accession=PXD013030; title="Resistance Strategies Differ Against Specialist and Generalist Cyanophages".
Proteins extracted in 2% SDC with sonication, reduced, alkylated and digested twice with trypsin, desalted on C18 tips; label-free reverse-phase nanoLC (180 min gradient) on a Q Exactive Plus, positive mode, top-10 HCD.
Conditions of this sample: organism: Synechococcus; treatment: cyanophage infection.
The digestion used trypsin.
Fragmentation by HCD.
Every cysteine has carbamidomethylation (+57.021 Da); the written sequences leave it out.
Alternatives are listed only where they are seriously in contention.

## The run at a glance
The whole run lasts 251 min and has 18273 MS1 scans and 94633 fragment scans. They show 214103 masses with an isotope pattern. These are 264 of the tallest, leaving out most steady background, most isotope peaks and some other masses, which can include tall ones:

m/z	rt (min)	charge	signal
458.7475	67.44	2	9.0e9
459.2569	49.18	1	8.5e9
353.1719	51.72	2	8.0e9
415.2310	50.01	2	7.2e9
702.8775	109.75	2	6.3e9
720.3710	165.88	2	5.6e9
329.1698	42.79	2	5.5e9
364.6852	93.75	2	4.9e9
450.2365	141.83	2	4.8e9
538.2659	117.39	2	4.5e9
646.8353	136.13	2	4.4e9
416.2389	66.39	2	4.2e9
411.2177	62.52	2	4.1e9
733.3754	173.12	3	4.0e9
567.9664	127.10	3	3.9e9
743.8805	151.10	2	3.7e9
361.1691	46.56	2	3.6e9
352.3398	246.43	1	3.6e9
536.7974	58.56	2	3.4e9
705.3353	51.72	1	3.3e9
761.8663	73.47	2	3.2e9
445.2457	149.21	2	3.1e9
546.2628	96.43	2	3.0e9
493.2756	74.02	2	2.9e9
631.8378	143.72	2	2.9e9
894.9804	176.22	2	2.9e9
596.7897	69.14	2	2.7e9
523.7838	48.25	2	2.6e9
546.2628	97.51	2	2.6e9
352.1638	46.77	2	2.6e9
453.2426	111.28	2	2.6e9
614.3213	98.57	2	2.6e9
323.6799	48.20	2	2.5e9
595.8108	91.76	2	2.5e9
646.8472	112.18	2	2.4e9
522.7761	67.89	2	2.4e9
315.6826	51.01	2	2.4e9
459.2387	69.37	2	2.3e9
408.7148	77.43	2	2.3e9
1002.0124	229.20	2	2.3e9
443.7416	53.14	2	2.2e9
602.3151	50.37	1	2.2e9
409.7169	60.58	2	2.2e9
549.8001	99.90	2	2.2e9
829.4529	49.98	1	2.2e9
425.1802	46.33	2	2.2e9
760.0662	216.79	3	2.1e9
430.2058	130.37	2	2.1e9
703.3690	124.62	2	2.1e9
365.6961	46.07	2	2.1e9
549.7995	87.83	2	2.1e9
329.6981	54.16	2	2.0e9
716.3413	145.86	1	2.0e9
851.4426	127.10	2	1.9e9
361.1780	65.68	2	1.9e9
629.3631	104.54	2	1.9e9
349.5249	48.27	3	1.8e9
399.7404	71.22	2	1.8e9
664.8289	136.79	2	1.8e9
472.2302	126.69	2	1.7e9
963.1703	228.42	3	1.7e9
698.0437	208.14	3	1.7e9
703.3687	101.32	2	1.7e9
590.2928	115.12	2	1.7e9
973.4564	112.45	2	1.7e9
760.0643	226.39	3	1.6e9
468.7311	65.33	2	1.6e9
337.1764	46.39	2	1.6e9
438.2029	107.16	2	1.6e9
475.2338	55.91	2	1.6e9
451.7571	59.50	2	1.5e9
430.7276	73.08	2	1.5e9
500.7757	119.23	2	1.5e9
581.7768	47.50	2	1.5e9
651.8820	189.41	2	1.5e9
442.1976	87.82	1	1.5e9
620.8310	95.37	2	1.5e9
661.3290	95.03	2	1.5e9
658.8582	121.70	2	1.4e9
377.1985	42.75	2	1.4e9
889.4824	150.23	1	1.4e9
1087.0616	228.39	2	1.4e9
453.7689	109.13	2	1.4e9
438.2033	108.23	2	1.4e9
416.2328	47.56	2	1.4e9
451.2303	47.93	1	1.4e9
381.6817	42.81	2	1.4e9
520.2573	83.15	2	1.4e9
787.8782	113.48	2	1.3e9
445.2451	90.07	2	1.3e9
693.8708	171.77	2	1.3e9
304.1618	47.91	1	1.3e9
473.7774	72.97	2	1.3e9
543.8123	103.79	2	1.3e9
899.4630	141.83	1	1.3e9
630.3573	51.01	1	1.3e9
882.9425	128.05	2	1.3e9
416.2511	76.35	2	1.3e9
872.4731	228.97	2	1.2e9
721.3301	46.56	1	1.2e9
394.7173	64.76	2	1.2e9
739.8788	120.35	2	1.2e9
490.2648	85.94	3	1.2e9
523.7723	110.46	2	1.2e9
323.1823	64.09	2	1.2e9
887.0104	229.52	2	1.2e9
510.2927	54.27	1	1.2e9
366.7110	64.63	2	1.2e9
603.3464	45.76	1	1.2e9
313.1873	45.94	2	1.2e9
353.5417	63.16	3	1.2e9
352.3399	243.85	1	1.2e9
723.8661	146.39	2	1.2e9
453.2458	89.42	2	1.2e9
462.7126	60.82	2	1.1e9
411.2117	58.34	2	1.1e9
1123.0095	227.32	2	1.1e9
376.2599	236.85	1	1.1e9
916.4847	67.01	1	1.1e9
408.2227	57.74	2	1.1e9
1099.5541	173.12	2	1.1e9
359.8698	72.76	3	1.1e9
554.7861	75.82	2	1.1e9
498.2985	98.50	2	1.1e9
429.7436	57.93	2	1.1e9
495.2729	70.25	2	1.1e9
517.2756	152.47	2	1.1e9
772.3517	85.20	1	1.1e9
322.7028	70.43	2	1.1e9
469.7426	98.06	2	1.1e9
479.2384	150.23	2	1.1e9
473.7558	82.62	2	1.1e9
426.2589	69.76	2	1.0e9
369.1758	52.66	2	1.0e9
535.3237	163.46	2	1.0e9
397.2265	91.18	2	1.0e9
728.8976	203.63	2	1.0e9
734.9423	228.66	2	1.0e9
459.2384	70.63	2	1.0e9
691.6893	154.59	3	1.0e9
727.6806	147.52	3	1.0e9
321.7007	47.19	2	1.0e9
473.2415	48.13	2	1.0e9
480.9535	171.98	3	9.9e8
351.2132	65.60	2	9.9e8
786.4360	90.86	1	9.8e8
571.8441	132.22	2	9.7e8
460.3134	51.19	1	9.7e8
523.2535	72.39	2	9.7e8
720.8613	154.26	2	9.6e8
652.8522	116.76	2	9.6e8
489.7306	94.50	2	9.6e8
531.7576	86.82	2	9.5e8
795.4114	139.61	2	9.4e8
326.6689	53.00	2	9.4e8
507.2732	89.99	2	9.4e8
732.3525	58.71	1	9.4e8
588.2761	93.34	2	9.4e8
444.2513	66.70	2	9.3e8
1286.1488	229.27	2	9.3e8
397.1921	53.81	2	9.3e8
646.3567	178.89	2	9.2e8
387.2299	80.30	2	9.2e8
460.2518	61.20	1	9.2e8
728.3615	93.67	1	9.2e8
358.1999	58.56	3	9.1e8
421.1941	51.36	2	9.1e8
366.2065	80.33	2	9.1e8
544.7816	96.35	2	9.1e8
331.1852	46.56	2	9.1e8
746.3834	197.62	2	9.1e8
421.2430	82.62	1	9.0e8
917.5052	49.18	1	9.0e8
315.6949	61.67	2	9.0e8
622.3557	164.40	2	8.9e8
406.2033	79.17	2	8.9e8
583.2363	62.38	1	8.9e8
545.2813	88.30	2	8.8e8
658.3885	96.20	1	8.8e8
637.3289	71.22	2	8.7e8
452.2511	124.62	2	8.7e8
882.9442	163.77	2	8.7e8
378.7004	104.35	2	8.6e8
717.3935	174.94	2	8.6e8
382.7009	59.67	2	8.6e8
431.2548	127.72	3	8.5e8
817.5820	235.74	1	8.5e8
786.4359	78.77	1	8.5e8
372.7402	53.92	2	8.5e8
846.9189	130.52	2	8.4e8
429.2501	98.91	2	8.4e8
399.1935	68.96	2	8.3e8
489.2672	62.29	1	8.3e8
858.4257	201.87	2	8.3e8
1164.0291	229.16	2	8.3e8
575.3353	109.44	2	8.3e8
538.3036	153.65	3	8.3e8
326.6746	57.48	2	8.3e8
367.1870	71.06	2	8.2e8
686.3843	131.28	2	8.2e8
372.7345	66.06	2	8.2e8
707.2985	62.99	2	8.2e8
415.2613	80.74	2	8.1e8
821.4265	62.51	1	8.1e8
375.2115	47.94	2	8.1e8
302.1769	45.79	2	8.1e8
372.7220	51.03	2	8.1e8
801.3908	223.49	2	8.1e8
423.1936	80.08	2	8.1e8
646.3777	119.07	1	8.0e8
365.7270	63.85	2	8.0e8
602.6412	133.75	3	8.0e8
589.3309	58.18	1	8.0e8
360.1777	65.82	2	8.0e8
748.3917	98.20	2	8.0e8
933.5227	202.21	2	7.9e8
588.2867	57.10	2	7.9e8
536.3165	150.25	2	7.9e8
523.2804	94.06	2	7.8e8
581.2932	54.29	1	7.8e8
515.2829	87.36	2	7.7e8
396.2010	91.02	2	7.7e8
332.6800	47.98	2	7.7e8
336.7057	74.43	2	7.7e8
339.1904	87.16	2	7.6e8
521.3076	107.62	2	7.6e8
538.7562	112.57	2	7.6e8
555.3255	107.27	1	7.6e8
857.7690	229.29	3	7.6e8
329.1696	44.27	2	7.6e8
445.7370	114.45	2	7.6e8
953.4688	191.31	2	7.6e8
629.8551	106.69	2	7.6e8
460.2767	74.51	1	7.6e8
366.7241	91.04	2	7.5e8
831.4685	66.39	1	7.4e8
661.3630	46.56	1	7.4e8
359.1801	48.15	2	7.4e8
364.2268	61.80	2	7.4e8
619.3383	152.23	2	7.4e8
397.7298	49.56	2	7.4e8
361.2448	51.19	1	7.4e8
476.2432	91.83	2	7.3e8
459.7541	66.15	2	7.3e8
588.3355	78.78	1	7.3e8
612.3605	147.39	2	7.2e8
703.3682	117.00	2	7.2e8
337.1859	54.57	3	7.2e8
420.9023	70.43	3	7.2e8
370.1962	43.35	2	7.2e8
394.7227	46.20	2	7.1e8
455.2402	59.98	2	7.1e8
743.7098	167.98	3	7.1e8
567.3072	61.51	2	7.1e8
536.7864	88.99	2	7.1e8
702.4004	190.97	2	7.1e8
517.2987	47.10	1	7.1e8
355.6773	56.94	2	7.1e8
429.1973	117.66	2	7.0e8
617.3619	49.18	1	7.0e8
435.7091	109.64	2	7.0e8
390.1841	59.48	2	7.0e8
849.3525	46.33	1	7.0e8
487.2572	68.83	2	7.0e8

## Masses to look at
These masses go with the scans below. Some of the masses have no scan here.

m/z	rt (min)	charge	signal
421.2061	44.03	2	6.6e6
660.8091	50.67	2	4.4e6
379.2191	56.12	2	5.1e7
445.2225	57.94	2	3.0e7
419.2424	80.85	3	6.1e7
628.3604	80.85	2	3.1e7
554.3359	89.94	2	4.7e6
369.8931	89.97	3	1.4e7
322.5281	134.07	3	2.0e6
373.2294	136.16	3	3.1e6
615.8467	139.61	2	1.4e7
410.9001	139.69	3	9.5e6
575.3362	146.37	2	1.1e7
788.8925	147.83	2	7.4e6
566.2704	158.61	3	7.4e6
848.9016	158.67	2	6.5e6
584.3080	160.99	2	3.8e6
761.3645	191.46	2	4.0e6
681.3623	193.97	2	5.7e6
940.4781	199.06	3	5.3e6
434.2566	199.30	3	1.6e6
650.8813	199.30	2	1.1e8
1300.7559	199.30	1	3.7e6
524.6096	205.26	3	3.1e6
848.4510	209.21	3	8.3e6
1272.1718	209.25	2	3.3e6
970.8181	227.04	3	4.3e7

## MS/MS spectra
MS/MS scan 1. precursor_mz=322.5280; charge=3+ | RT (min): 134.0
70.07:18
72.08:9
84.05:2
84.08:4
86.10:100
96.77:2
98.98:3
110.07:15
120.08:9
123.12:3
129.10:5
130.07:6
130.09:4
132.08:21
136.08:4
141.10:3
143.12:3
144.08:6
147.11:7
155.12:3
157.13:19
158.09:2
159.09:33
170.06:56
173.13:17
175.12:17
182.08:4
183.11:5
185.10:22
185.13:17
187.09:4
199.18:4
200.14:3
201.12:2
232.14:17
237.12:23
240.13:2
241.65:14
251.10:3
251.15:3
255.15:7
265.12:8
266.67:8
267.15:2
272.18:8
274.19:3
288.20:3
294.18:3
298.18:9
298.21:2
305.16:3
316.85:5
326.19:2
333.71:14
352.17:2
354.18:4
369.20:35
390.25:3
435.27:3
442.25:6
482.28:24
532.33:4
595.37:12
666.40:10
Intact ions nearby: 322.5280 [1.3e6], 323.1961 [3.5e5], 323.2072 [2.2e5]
Fragment annotation: 175.12 [y1 +R], 232.14 [y2 +G], 369.20 [y3 +H], 185.10 [y3++], 482.28 [y4 +L], 241.65 [y4++], 595.37 [y5 +L], 298.18 [y5++], 666.40 [y6 +A], 333.71 [y6++], 390.25 [y7++ +I], 158.09 [y1-NH3], 352.17 [y3-NH3], 272.18 [a2], 316.85 [precursor-NH3+++], 157.13 [internal-IA-CO], 185.13 [internal-IA], 251.15 [internal-LH], 298.21 [internal-IAL], 435.27 [internal-ALLH], 86.10 [imm L/I], 110.07 [imm H], 159.09 [imm W]
Plausible peptides:
- WIALLHGR: 99%

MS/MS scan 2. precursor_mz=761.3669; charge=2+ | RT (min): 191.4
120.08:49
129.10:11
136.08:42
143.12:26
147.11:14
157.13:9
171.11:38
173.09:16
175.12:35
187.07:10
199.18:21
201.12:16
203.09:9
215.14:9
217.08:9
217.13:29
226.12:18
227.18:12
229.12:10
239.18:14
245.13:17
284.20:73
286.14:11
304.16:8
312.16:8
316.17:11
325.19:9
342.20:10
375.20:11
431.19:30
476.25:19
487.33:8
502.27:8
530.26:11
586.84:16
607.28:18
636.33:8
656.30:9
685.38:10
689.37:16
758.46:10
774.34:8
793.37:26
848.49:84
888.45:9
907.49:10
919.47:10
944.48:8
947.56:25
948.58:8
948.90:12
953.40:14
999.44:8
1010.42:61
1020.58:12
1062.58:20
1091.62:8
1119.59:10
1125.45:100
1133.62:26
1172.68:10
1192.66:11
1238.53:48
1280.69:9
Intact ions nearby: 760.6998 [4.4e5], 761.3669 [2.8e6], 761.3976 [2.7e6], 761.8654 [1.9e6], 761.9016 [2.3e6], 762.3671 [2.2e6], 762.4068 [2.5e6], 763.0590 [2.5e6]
Fragment annotation: 175.12 [y1 +R], 304.16 [y2 +E], 375.20 [y3 +A], 476.25 [y4 +T], 607.28 [y5 +M], 793.37 [y6 +W], 953.40 [y7 +C], 1010.42 [y8 +G], 1125.45 [y9 +D], 1238.53 [y10 +L], 171.11 [b2 +GL], 284.20 [b3 +L], 143.12 [a2], 286.14 [internal-LDG], 342.20 [internal-LLD]
Plausible peptides:
- GLLLDGCWMTAER: 99%
Looks chimeric with: GSPFADVPYTINLK (2+), giving 147.11 [y1], 487.33 [y4], 848.49 [y7], 947.56 [y8], 1062.58 [y9], 1133.62 [y10], 1280.69 [y11]

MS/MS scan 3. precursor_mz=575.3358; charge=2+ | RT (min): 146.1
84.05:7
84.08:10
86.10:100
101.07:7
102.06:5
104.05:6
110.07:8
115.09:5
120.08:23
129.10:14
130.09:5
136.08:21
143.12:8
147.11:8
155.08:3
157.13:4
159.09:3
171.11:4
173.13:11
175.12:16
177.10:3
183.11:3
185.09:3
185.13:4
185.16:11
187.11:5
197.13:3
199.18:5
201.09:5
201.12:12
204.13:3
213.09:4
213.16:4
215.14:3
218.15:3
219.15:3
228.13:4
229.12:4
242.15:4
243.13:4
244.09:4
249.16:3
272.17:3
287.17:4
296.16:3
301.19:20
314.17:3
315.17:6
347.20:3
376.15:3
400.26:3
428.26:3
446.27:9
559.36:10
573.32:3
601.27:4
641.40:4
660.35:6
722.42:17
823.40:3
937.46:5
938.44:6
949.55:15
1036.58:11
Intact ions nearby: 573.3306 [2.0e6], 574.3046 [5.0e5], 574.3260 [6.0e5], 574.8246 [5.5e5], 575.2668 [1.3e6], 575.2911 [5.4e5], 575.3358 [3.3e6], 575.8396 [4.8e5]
Fragment annotation: 175.12 [y1 +R], 347.20 [y3 +TA], 446.27 [y4 +V], 559.36 [y5 +I], 722.42 [y6 +Y], 949.55 [y9 +GGL], 1036.58 [y10 +S], 201.12 [b2 +LS], 315.17 [b4 +GG], 428.26 [y4-H2O], 183.11 [b2-H2O], 173.13 [a2], 287.17 [a4], 143.12 [internal-GL-CO], 171.11 [internal-GL], 185.16 [internal-IV-CO], 213.16 [internal-IV], 228.13 [internal-GGL], 86.10 [imm L/I], 136.08 [imm Y]
Plausible peptides:
- LSGGLYIVTAR: 99%

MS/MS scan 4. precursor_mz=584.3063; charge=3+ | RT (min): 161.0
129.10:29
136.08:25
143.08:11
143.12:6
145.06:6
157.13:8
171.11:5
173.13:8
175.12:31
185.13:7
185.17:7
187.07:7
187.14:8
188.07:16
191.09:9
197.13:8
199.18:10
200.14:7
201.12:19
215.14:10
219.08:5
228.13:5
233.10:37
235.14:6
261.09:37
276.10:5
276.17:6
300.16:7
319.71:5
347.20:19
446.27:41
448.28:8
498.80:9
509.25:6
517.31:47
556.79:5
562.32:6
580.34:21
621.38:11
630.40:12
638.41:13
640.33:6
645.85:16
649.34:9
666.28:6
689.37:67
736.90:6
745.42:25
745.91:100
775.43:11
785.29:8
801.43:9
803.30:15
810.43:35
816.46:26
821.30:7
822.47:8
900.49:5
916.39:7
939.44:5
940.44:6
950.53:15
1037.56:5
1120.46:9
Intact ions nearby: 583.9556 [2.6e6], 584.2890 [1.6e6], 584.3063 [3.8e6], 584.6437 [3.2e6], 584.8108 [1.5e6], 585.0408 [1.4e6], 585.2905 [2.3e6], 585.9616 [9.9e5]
Fragment annotation: 175.12 [y1 +R], 276.17 [y2 +T], 347.20 [y3 +A], 446.27 [y4 +V], 517.31 [y5 +A], 630.40 [y6 +L], 745.42 [y7 +D], 816.46 [y8 +A], 145.06 [b2 +SG], 300.16 [internal-IAD]
Plausible peptides:
- SGETEDVTIADLAVATR picked at isotope +3: 90%

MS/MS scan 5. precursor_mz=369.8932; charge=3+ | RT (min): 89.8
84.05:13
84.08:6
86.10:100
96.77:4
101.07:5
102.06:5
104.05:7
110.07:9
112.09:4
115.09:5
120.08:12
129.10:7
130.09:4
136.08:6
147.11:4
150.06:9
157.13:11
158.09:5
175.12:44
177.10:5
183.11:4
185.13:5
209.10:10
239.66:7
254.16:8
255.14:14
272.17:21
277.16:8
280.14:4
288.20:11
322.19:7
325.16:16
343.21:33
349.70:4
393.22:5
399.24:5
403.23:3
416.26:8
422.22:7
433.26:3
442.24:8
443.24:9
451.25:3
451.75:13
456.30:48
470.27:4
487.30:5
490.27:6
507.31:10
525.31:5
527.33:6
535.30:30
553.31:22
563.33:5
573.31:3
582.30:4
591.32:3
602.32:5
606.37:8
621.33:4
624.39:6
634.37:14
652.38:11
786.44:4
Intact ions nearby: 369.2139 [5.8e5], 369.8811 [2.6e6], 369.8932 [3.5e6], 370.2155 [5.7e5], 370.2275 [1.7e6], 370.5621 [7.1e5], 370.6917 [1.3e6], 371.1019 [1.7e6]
Fragment annotation: 175.12 [y1 +R], 272.17 [y2 +P], 343.21 [y3 +A], 456.30 [y4 +I], 553.31 [b5], 277.16 [b5++], 652.38 [b6 +V], 158.09 [y1-NH3], 255.14 [y2-NH3], 325.16 [b3-H2O], 422.22 [b4-H2O], 535.30 [b5-H2O], 634.37 [b6-H2O], 102.06 [a1], 525.31 [a5], 624.39 [a6], 157.13 [internal-IA-CO], 185.13 [internal-IA], 84.05 [imm E-H2O], 86.10 [imm L/I], 112.09 [imm R-NH3]
Plausible peptides:
- EGRPLVIAPR: 99%

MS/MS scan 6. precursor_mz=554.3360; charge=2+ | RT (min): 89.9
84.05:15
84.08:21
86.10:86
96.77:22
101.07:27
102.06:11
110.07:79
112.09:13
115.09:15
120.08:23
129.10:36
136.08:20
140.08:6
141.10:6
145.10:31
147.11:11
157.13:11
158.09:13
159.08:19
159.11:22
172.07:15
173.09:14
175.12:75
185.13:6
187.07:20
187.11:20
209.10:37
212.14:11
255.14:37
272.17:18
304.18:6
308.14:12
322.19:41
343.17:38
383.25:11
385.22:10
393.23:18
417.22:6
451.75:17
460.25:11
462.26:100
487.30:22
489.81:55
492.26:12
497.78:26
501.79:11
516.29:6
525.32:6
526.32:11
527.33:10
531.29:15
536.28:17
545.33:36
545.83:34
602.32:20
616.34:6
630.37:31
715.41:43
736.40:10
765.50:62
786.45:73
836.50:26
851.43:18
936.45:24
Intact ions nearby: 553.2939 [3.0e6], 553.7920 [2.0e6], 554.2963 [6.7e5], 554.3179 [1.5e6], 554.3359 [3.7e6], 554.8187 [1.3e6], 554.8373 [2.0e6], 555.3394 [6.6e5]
Fragment annotation: 175.12 [y1 +R], 272.17 [y2 +P], 765.50 [y7], 383.25 [y7++], 489.81 [y9++ +GR], 187.07 [b2 +EG], 343.17 [b3 +R], 836.50 [b8], 158.09 [y1-NH3], 255.14 [y2-NH3], 536.28 [b5-NH3], 102.06 [a1], 159.08 [a2], 545.33 [precursor-H2O++], 545.83 [precursor-NH3++], 84.05 [imm E-H2O], 86.10 [imm L/I], 112.09 [imm R-NH3]
Plausible peptides:
- EGRPLVIAPR: 95%

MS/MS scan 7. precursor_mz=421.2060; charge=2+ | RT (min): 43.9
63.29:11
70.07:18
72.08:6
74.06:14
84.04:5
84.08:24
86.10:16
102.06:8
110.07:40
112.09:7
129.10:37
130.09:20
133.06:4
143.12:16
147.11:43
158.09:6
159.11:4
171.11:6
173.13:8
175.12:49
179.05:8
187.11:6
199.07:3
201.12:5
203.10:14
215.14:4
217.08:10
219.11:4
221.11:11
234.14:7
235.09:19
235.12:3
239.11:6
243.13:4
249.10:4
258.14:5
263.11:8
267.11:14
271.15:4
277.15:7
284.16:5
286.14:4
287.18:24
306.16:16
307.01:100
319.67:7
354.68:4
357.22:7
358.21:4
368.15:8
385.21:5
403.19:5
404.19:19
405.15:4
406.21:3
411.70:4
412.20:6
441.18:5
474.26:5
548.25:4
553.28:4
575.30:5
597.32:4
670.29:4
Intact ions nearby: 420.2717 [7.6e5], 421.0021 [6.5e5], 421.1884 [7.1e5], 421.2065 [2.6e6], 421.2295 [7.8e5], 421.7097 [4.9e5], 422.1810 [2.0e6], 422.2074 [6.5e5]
Fragment annotation: 147.11 [y1 +K], 474.26 [y4 +PTE], 575.30 [y5 +T], 267.11 [b2 +HE], 368.15 [b3 +T], 129.10 [y1-H2O], 130.09 [y1-NH3], 258.14 [y2-H2O], 249.10 [b2-H2O], 548.25 [b5-H2O], 239.11 [a2], 412.20 [precursor-H2O++], 70.07 [imm P], 74.06 [imm T], 84.04 [imm E-H2O], 84.08 [imm K-NH3], 102.06 [imm E], 110.07 [imm H]
Plausible peptides:
- HETPTEK: 85%

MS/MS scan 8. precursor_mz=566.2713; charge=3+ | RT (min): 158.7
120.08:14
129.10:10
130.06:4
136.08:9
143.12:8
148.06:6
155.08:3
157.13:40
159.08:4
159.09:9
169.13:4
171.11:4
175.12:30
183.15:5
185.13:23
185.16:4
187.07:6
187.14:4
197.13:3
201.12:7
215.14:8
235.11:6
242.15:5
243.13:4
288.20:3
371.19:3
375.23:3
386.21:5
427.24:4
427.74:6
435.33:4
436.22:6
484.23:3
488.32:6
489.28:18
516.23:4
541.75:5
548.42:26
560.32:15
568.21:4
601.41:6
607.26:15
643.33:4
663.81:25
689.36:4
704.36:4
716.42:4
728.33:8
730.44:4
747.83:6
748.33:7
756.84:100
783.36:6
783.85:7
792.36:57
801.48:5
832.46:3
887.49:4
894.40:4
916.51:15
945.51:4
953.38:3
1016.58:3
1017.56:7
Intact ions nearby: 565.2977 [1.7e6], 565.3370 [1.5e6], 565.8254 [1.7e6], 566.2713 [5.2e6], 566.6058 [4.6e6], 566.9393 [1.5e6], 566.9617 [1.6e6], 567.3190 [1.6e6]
Fragment annotation: 175.12 [y1 +R], 489.28 [y5], 560.32 [y6 +A], 689.36 [y7 +E], 541.75 [y11++], 607.26 [y12++ +M], 663.81 [y13++ +L], 728.33 [y14++ +E], 756.84 [y15++ +G], 792.36 [y16++ +A], 185.13 [b2 +LA], 242.15 [b3 +G], 371.19 [b4 +E], 894.40 [b9], 747.83 [y15-H2O++], 748.33 [y15-NH3++], 783.36 [y16-H2O++], 783.85 [y16-NH3++], 157.13 [a2], 143.12 [internal-AV-CO], 159.08 [internal-SA], 171.11 [internal-AV], 187.07 [internal-GE], 215.14 [internal-EL-CO], 243.13 [internal-EL]
Plausible peptides:
- LAGELMDAANEAGSAVR, carrying a sodium ion in place of a proton (+21.982 Da) at an undetermined site: 90%

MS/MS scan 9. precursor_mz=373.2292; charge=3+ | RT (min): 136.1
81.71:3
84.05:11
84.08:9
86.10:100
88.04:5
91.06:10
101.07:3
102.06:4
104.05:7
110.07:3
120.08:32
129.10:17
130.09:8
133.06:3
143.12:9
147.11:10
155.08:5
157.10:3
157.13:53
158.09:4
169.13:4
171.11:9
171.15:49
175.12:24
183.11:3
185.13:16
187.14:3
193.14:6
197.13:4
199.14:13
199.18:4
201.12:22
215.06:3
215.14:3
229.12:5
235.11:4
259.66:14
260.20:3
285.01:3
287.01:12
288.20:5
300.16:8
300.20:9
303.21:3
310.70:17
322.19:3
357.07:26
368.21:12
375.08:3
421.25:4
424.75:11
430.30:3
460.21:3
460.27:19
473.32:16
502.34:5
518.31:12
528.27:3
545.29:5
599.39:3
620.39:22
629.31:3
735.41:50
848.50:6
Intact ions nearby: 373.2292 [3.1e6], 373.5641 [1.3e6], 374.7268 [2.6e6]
Fragment annotation: 175.12 [y1 +R], 303.21 [y2 +K], 473.32 [y4 +GI], 620.39 [y5 +F], 310.70 [y5++], 735.41 [y6 +D], 368.21 [y6++], 848.50 [y7 +I], 424.75 [y7++], 460.27 [y8++ +A], 199.14 [b2 +VV], 158.09 [y1-NH3], 171.15 [a2], 143.12 [internal-VA-CO], 157.13 [internal-AI-CO], 171.11 [internal-VA], 185.13 [internal-AI], 201.12 [internal-ID-CO], 229.12 [internal-ID], 300.16 [internal-AID], 84.08 [imm K-NH3], 86.10 [imm L/I], 88.04 [imm D], 120.08 [imm F]
Plausible peptides:
- VVAIDFGIKR: 99%

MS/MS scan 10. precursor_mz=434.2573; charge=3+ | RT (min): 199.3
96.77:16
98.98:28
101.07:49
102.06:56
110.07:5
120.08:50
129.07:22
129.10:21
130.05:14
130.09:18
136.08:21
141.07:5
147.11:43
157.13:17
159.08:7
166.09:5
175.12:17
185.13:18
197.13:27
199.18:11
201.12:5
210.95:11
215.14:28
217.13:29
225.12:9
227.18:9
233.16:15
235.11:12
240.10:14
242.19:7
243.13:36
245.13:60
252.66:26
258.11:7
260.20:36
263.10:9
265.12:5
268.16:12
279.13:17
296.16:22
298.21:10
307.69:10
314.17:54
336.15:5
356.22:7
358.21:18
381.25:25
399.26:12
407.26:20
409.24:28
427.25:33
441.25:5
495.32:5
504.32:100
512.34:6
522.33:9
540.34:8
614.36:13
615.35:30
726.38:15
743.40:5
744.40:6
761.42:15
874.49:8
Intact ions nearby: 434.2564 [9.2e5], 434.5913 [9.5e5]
Fragment annotation: 147.11 [y1 +K], 260.20 [y2 +I], 407.26 [y3 +F], 504.32 [y4 +P], 252.66 [y4++], 761.42 [y6 +EQ], 874.49 [y7 +L], 243.13 [b2 +EL], 314.17 [b3 +A], 427.25 [b4 +L], 540.34 [b5 +L], 129.10 [y1-H2O], 130.09 [y1-NH3], 242.19 [y2-H2O], 615.35 [y5-NH3], 744.40 [y6-NH3], 225.12 [b2-H2O], 296.16 [b3-H2O], 409.24 [b4-H2O], 522.33 [b5-H2O], 102.06 [a1], 215.14 [a2], 399.26 [a4], 512.34 [a5], 157.13 [internal-LA-CO], 185.13 [internal-LA], 199.18 [internal-LL-CO], 217.13 [internal-PF-CO], 227.18 [internal-LL], 240.10 [internal-EQ-H2O], 245.13 [internal-PF], 258.11 [internal-EQ], 298.21 [internal-LAL], 356.22 [internal-LLE], 358.21 [internal-PFI], 101.07 [imm Q], 120.08 [imm F]
Plausible peptides:
- ELALLEQPFIK: 99%

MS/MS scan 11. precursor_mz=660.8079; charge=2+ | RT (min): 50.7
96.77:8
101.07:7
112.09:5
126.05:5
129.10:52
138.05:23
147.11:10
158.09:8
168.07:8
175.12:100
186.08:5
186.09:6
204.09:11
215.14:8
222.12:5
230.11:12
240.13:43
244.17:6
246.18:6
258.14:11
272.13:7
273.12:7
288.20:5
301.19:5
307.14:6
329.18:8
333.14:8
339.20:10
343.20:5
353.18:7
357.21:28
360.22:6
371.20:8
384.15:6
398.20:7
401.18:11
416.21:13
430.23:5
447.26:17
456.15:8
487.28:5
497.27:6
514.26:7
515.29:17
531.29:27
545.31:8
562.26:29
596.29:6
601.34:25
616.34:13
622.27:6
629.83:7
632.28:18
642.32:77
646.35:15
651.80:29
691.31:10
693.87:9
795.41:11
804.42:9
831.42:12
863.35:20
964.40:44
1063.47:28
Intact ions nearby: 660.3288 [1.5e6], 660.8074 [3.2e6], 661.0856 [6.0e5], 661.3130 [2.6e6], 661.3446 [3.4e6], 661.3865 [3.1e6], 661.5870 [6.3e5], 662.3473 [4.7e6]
Fragment annotation: 147.11 [y1 +K], 307.14 [y2 +C], 562.26 [y5 +PGT], 691.31 [y6 +E], 863.35 [y8 +GD], 964.40 [y9 +T], 1063.47 [y10 +V], 596.29 [y11++ +K], 258.14 [b2 +EK], 357.21 [b3 +V], 515.29 [b5 +TG], 129.10 [y1-H2O], 240.13 [b2-H2O], 339.20 [b3-H2O], 497.27 [b5-H2O], 487.28 [a5], 651.80 [precursor-H2O++]
Plausible peptides:
- EKVTGDEPGTCK: 99%

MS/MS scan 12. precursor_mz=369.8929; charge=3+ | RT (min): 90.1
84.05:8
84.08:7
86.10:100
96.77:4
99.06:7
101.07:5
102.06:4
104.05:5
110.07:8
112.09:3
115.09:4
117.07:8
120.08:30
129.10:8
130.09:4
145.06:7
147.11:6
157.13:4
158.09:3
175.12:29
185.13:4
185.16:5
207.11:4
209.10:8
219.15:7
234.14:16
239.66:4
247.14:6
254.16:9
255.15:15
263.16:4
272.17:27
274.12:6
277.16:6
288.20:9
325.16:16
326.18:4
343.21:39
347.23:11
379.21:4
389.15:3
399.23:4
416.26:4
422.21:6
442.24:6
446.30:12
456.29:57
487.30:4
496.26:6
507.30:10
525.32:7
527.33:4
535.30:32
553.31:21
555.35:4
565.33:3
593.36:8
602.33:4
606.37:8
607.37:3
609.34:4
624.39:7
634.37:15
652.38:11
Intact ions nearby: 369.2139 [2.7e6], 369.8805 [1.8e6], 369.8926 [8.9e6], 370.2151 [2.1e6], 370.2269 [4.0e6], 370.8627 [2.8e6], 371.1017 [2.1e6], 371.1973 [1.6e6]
The same precursor as scan 5 and at about the same time. The peaks in common include that scan's b5, b5++, b6, y1, y2, y3 and y4.
Fragment annotation: 175.12 [y1 +R], 272.17 [y2 +P], 343.21 [y3 +A], 456.29 [y4 +I], 553.31 [b5], 277.16 [b5++], 652.38 [b6 +V], 158.09 [y1-NH3], 255.15 [y2-NH3], 326.18 [y3-NH3], 325.16 [b3-H2O], 422.21 [b4-H2O], 535.30 [b5-H2O], 634.37 [b6-H2O], 102.06 [a1], 157.13 [internal-IA-CO], 185.13 [internal-IA], 84.05 [imm E-H2O], 86.10 [imm L/I], 112.09 [imm R-NH3]
Plausible peptides:
- EGRPLVIAPR: 99%

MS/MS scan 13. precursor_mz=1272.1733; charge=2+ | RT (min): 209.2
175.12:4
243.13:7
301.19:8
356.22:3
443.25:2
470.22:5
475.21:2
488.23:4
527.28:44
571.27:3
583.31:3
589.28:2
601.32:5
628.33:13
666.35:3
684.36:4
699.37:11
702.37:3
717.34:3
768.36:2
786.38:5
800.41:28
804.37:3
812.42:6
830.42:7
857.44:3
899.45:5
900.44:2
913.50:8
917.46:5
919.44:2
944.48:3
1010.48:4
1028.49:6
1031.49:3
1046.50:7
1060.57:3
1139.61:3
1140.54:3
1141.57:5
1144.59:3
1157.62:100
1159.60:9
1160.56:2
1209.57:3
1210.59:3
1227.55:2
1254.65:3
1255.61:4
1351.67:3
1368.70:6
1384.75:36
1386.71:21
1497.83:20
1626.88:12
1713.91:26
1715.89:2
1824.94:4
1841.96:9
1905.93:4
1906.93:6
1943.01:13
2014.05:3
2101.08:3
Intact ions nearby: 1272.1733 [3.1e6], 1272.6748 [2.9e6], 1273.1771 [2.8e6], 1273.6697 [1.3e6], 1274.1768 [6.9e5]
Fragment annotation: 301.19 [y3 +GPK], 527.28 [y5 +PE], 628.33 [y6 +T], 699.37 [y7 +A], 800.41 [y8 +T], 913.50 [y9 +I], 1060.57 [y10 +F], 1157.62 [y11 +P], 1384.75 [y13 +NL], 1497.83 [y14 +I], 1626.88 [y15 +E], 1713.91 [y16 +S], 1841.96 [y17 +Q], 1943.01 [y18 +T], 2014.05 [y19 +A], 2101.08 [y20 +S], 243.13 [b2 +IE], 356.22 [b3 +L], 443.25 [b4 +S], 601.32 [b6 +SA], 702.37 [b7 +T], 830.42 [b8 +Q], 917.46 [b9 +S], 1046.50 [b10 +E], 1386.71 [b13 +INL], 1139.61 [y11-H2O], 1824.94 [y17-NH3], 583.31 [b6-H2O], 684.36 [b7-H2O], 812.42 [b8-H2O], 899.45 [b9-H2O], 900.44 [b9-NH3], 1028.49 [b10-H2O], 1141.57 [b11-H2O], 1255.61 [b12-H2O], 1368.70 [b13-H2O]
Plausible peptides:
- IELSSATQSEINLPFITATPEGPK: 99%

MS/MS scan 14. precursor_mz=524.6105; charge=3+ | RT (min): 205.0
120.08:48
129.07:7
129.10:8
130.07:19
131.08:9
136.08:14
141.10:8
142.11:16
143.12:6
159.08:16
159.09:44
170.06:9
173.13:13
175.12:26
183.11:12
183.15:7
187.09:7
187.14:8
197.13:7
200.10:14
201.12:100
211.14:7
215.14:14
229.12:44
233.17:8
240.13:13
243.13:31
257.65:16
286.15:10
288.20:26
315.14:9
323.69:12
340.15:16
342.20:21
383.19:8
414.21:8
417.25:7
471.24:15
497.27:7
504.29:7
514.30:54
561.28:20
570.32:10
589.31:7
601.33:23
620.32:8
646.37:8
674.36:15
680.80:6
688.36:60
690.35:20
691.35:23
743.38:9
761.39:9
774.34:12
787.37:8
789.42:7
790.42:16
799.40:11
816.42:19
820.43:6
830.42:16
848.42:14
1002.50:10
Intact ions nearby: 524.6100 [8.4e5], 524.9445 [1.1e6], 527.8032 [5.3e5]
Fragment annotation: none made
Plausible peptides: unidentified

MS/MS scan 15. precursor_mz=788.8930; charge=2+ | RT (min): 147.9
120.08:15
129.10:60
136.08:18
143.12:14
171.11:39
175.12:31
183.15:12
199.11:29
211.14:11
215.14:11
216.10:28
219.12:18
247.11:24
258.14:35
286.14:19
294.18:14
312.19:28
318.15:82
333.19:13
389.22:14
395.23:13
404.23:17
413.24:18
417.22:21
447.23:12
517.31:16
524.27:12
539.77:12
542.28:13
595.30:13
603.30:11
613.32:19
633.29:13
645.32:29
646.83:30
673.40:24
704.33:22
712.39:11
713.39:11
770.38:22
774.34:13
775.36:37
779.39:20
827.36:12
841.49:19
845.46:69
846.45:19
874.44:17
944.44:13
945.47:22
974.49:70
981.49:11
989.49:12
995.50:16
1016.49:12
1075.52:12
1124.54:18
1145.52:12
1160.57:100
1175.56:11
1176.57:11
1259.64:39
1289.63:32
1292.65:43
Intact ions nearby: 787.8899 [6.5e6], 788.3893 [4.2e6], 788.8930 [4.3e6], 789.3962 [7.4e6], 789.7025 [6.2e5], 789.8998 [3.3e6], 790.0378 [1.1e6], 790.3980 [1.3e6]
Fragment annotation: 175.12 [y1 +R], 333.19 [y3 +SA], 404.23 [y4 +A], 517.31 [y5 +I], 673.40 [y7 +GV], 974.49 [y10 +EGD], 1160.57 [y11 +W], 1259.64 [y12 +V], 171.11 [b2 +VA], 318.15 [b3 +M(+15.99)], 417.22 [b4 +V], 603.30 [b5 +W], 143.12 [a2], 389.22 [a4]
Plausible peptides:
- VAM(+15.99)VWEGDGVIASAR: 99%

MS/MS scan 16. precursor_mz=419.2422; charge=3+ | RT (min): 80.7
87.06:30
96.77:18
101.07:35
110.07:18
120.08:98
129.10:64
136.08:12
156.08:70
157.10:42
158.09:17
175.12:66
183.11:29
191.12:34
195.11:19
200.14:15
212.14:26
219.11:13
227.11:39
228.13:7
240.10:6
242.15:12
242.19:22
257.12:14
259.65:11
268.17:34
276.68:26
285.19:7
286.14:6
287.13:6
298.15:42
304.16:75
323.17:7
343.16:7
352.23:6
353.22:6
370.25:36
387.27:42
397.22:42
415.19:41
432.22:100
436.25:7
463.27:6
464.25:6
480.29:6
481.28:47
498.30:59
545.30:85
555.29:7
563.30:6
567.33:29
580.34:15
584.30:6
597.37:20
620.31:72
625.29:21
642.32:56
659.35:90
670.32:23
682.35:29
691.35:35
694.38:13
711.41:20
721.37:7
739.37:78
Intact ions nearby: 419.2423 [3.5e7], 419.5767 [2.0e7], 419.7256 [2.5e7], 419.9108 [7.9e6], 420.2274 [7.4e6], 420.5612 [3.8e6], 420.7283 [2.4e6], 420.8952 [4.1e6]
Fragment annotation: 175.12 [y1 +R], 304.16 [y2 +E], 432.22 [y3 +Q], 545.30 [y4 +L], 659.35 [y5 +N], 242.19 [b2 +KL], 370.25 [b3 +Q], 498.30 [b4 +Q], 597.37 [b5 +V], 711.41 [b6 +N], 158.09 [y1-NH3], 287.13 [y2-NH3], 415.19 [y3-NH3], 642.32 [y5-NH3], 352.23 [b3-H2O], 353.22 [b3-NH3], 480.29 [b4-H2O], 481.28 [b4-NH3], 580.34 [b5-NH3], 694.38 [b6-NH3], 200.14 [internal-QV-CO], 228.13 [internal-QV], 242.15 [internal-LQ], 257.12 [internal-QQ], 87.06 [imm N], 101.07 [imm Q]
Plausible peptides:
- KLQQVNLQER: 99%

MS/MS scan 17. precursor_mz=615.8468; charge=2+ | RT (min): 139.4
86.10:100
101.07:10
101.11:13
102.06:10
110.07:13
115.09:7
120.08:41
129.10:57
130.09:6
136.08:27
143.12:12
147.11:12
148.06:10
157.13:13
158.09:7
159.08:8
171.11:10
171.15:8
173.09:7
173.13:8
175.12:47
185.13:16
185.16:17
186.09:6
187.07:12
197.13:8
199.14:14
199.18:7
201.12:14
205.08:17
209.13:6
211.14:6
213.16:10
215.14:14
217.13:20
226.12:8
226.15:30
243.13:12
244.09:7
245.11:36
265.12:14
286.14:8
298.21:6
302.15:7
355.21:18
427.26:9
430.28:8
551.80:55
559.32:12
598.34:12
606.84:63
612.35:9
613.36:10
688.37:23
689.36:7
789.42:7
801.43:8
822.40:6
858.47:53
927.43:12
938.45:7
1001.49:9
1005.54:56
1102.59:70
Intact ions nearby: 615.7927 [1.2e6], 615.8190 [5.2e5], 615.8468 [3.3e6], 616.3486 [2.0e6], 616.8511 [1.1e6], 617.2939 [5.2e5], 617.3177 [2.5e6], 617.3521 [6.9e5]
Fragment annotation: 175.12 [y1 +R], 430.28 [y4 +LAA], 559.32 [y5 +E], 688.37 [y6 +E], 858.47 [y8 +GL], 1005.54 [y9 +F], 1102.59 [y10 +P], 551.80 [y10++], 226.15 [b2 +KP], 158.09 [y1-NH3], 209.13 [b2-NH3], 355.21 [b3-H2O], 101.11 [a1], 606.84 [precursor-H2O++], 143.12 [internal-GL-CO], 157.13 [internal-LA-CO], 171.11 [internal-GL], 185.13 [internal-LA], 215.14 [internal-LE-CO], 243.13 [internal-LE], 302.15 [internal-PFG], 86.10 [imm L/I], 102.06 [imm E], 120.08 [imm F]
Plausible peptides:
- KPFGLEELAAR: 99%

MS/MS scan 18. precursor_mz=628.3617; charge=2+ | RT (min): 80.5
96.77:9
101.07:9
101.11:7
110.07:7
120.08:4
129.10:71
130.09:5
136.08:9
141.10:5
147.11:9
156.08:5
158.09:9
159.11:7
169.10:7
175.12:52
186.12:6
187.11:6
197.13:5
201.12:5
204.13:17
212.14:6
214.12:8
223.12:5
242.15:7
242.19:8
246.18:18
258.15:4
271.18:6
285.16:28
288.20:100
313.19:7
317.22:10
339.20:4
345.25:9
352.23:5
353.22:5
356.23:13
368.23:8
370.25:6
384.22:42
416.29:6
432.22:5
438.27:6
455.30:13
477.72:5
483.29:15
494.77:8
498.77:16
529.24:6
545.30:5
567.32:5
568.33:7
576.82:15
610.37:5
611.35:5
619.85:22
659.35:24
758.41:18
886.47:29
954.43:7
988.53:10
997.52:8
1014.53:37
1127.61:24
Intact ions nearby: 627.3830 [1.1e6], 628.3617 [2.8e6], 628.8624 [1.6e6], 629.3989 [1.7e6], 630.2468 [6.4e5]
Same neutral mass as scan 16, at another charge and at about the same time. Recurring here: that scan's b2, b3, y1, y3, y4 and y5.
Fragment annotation: 175.12 [y1 +R], 432.22 [y3 +QE], 545.30 [y4 +L], 659.35 [y5 +N], 758.41 [y6 +V], 886.47 [y7 +Q], 1014.53 [y8 +Q], 1127.61 [y9 +L], 242.19 [b2 +KL], 370.25 [b3 +Q], 158.09 [y1-NH3], 498.77 [y8-H2O++], 352.23 [b3-H2O], 353.22 [b3-NH3], 101.11 [a1], 619.85 [precursor-NH3++], 101.07 [imm Q]
Plausible peptides:
- KLQQVNLQER: 99%

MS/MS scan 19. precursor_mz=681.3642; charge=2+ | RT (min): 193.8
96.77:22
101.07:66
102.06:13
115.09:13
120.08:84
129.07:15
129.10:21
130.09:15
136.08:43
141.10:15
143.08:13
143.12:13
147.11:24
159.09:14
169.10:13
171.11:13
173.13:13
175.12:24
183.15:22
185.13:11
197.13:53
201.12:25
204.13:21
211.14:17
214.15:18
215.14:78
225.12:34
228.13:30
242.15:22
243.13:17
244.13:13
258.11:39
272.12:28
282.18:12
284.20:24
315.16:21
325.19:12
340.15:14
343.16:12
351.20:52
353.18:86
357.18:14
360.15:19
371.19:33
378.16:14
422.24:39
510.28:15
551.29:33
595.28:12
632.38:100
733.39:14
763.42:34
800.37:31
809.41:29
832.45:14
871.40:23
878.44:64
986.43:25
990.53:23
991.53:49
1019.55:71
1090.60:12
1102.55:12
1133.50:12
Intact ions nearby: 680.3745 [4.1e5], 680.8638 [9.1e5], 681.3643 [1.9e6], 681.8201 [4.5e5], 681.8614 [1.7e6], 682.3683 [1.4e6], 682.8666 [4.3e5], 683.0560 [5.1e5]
Fragment annotation: 175.12 [y1 +R], 595.28 [y5], 809.41 [y7 +TL], 1019.55 [y9 +PI], 510.28 [y9++], 1090.60 [y10 +A], 272.12 [b3 +N(+0.98)GV], 343.16 [b4 +A], 244.13 [a3], 315.16 [a4], 120.08 [imm F]
Plausible peptides:
- N(+0.98)GVAPITLFDASR: 35%

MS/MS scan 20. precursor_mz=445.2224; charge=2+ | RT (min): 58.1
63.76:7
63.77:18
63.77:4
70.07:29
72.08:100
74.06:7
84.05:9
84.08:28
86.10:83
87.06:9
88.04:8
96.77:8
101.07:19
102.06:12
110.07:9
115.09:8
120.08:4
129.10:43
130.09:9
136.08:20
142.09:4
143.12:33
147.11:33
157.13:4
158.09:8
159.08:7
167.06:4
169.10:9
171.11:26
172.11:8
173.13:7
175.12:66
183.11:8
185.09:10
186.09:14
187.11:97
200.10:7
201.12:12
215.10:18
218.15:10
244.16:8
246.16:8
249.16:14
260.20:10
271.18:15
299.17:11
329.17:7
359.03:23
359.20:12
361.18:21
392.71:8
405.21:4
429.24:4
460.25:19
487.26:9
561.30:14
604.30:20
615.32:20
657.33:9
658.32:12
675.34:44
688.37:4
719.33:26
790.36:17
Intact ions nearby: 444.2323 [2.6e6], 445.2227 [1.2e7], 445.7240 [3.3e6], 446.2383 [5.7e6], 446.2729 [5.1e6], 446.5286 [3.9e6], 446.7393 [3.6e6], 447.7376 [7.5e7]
Fragment annotation: 175.12 [y1 +R], 460.25 [y4 +GLD], 604.30 [y6 +GS], 719.33 [y7 +D], 790.36 [y8 +A], 171.11 [b2 +VA], 158.09 [y1-NH3], 143.12 [a2], 72.08 [imm V], 86.10 [imm L/I], 88.04 [imm D]
Plausible peptides:
- VADGSGLDR: 80%

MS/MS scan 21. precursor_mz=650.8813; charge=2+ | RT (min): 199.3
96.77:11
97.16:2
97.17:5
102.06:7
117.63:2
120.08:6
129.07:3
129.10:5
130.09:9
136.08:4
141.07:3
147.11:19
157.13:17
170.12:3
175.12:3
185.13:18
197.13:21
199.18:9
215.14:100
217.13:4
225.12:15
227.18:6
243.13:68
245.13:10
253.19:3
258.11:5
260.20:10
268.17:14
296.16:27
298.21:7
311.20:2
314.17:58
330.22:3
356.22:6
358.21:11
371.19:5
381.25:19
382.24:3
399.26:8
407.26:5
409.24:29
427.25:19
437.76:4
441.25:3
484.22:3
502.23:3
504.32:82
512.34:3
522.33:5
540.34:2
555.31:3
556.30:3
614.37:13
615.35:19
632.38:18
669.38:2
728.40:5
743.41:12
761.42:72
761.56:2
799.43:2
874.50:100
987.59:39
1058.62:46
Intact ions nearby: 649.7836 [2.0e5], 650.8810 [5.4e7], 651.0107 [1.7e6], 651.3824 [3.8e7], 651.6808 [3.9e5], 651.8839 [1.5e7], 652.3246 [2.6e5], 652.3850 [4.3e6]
Same neutral mass as scan 10, in a different charge state and at about the same time. The peaks in common include scan 10's b4, b5, y1, y2, y3, y4, y6 and y7.
Fragment annotation: 147.11 [y1 +K], 260.20 [y2 +I], 407.26 [y3 +F], 504.32 [y4 +P], 632.38 [y5 +Q], 761.42 [y6 +E], 874.50 [y7 +L], 437.76 [y7++], 987.59 [y8 +L], 1058.62 [y9 +A], 243.13 [b2 +EL], 314.17 [b3 +A], 427.25 [b4 +L], 540.34 [b5 +L], 669.38 [b6 +E], 129.10 [y1-H2O], 130.09 [y1-NH3], 615.35 [y5-NH3], 743.41 [y6-H2O], 225.12 [b2-H2O], 296.16 [b3-H2O], 409.24 [b4-H2O], 522.33 [b5-H2O], 102.06 [a1], 215.14 [a2], 399.26 [a4], 512.34 [a5], 157.13 [internal-LA-CO], 185.13 [internal-LA], 199.18 [internal-LL-CO], 217.13 [internal-PF-CO], 227.18 [internal-LL], 245.13 [internal-PF], 258.11 [internal-EQ], 298.21 [internal-LAL], 356.22 [internal-LLE], 358.21 [internal-PFI], 371.19 [internal-LEQ], 502.23 [internal-EQPF], 120.08 [imm F]
Plausible peptides:
- ELALLEQPFIK: 99%

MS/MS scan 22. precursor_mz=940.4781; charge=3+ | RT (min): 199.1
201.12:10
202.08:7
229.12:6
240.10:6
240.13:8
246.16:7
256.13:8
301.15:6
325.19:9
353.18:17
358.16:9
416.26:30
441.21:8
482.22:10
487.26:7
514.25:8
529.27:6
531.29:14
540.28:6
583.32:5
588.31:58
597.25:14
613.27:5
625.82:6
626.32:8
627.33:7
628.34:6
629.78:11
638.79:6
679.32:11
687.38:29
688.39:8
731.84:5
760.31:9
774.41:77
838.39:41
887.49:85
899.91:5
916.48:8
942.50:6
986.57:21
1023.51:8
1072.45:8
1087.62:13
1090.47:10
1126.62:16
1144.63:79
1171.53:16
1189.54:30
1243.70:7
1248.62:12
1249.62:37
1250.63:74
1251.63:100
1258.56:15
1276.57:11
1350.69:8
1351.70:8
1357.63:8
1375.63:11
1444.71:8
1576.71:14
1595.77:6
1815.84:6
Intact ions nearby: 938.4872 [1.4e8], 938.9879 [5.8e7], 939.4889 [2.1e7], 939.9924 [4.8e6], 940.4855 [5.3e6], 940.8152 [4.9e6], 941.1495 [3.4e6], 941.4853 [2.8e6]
Fragment annotation: 246.16 [y2 +AR], 416.26 [y4 +GI], 531.29 [y5 +D], 588.31 [y6 +G], 687.38 [y7 +V], 1087.62 [y11], 1144.63 [y12 +G], 1243.70 [y13 +V], 240.10 [b2 +(-17.03)-QQ], 353.18 [b3 +I], 482.22 [b4 +E], 597.25 [b5 +D], 760.31 [b6 +Y], 1090.47 [b9 +DKS], 1189.54 [b10 +V], 1276.57 [b11 +S], 638.79 [b11++], 1375.63 [b12 +V], 731.84 [b13++ +S], 1576.71 [b14 +N], 838.39 [b15++ +V], 1126.62 [y12-H2O], 1072.45 [b9-H2O], 1171.53 [b10-H2O], 1258.56 [b11-H2O], 629.78 [b11-H2O++], 1357.63 [b12-H2O], 679.32 [b12-H2O++], 325.19 [a3], 201.12 [internal-TV], 202.08 [internal-SN], 301.15 [internal-VSN], 358.16 [internal-IED]
Plausible peptides:
- (-17.03)-QQIEDYDKSVSVSNVGSVLTVGDGIAR: 95%

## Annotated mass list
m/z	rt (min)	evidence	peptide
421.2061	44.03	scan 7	HETPTEK
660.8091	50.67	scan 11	EKVTGDEPGTCK
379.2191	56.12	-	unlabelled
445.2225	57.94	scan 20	VADGSGLDR (uncertain)
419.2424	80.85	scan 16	KLQQVNLQER
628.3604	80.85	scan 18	KLQQVNLQER
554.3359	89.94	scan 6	EGRPLVIAPR
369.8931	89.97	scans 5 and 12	EGRPLVIAPR
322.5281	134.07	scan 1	WIALLHGR
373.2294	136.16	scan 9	VVAIDFGIKR
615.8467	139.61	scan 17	KPFGLEELAAR
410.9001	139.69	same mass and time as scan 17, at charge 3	KPFGLEELAAR
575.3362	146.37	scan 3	LSGGLYIVTAR
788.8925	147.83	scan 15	VAM(+15.99)VWEGDGVIASAR
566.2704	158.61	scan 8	LAGELMDAANEAGSAVR and a sodium ion in place of a proton (+21.982 Da), position not fixed by the fragments
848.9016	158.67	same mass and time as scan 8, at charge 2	LAGELMDAANEAGSAVR with a sodium ion in place of a proton (+21.982 Da) (unlocalised)
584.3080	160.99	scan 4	SGETEDVTIADLAVATR picked at isotope +3
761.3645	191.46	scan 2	GLLLDGCWMTAER
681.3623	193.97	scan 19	N(+0.98)GVAPITLFDASR (only a guess)
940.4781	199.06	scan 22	(-17.03)-QQIEDYDKSVSVSNVGSVLTVGDGIAR
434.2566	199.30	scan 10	ELALLEQPFIK
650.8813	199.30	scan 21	ELALLEQPFIK
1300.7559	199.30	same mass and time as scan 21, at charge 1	ELALLEQPFIK
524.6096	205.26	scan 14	unlabelled
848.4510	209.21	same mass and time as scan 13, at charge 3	IELSSATQSEINLPFITATPEGPK
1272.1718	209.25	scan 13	IELSSATQSEINLPFITATPEGPK
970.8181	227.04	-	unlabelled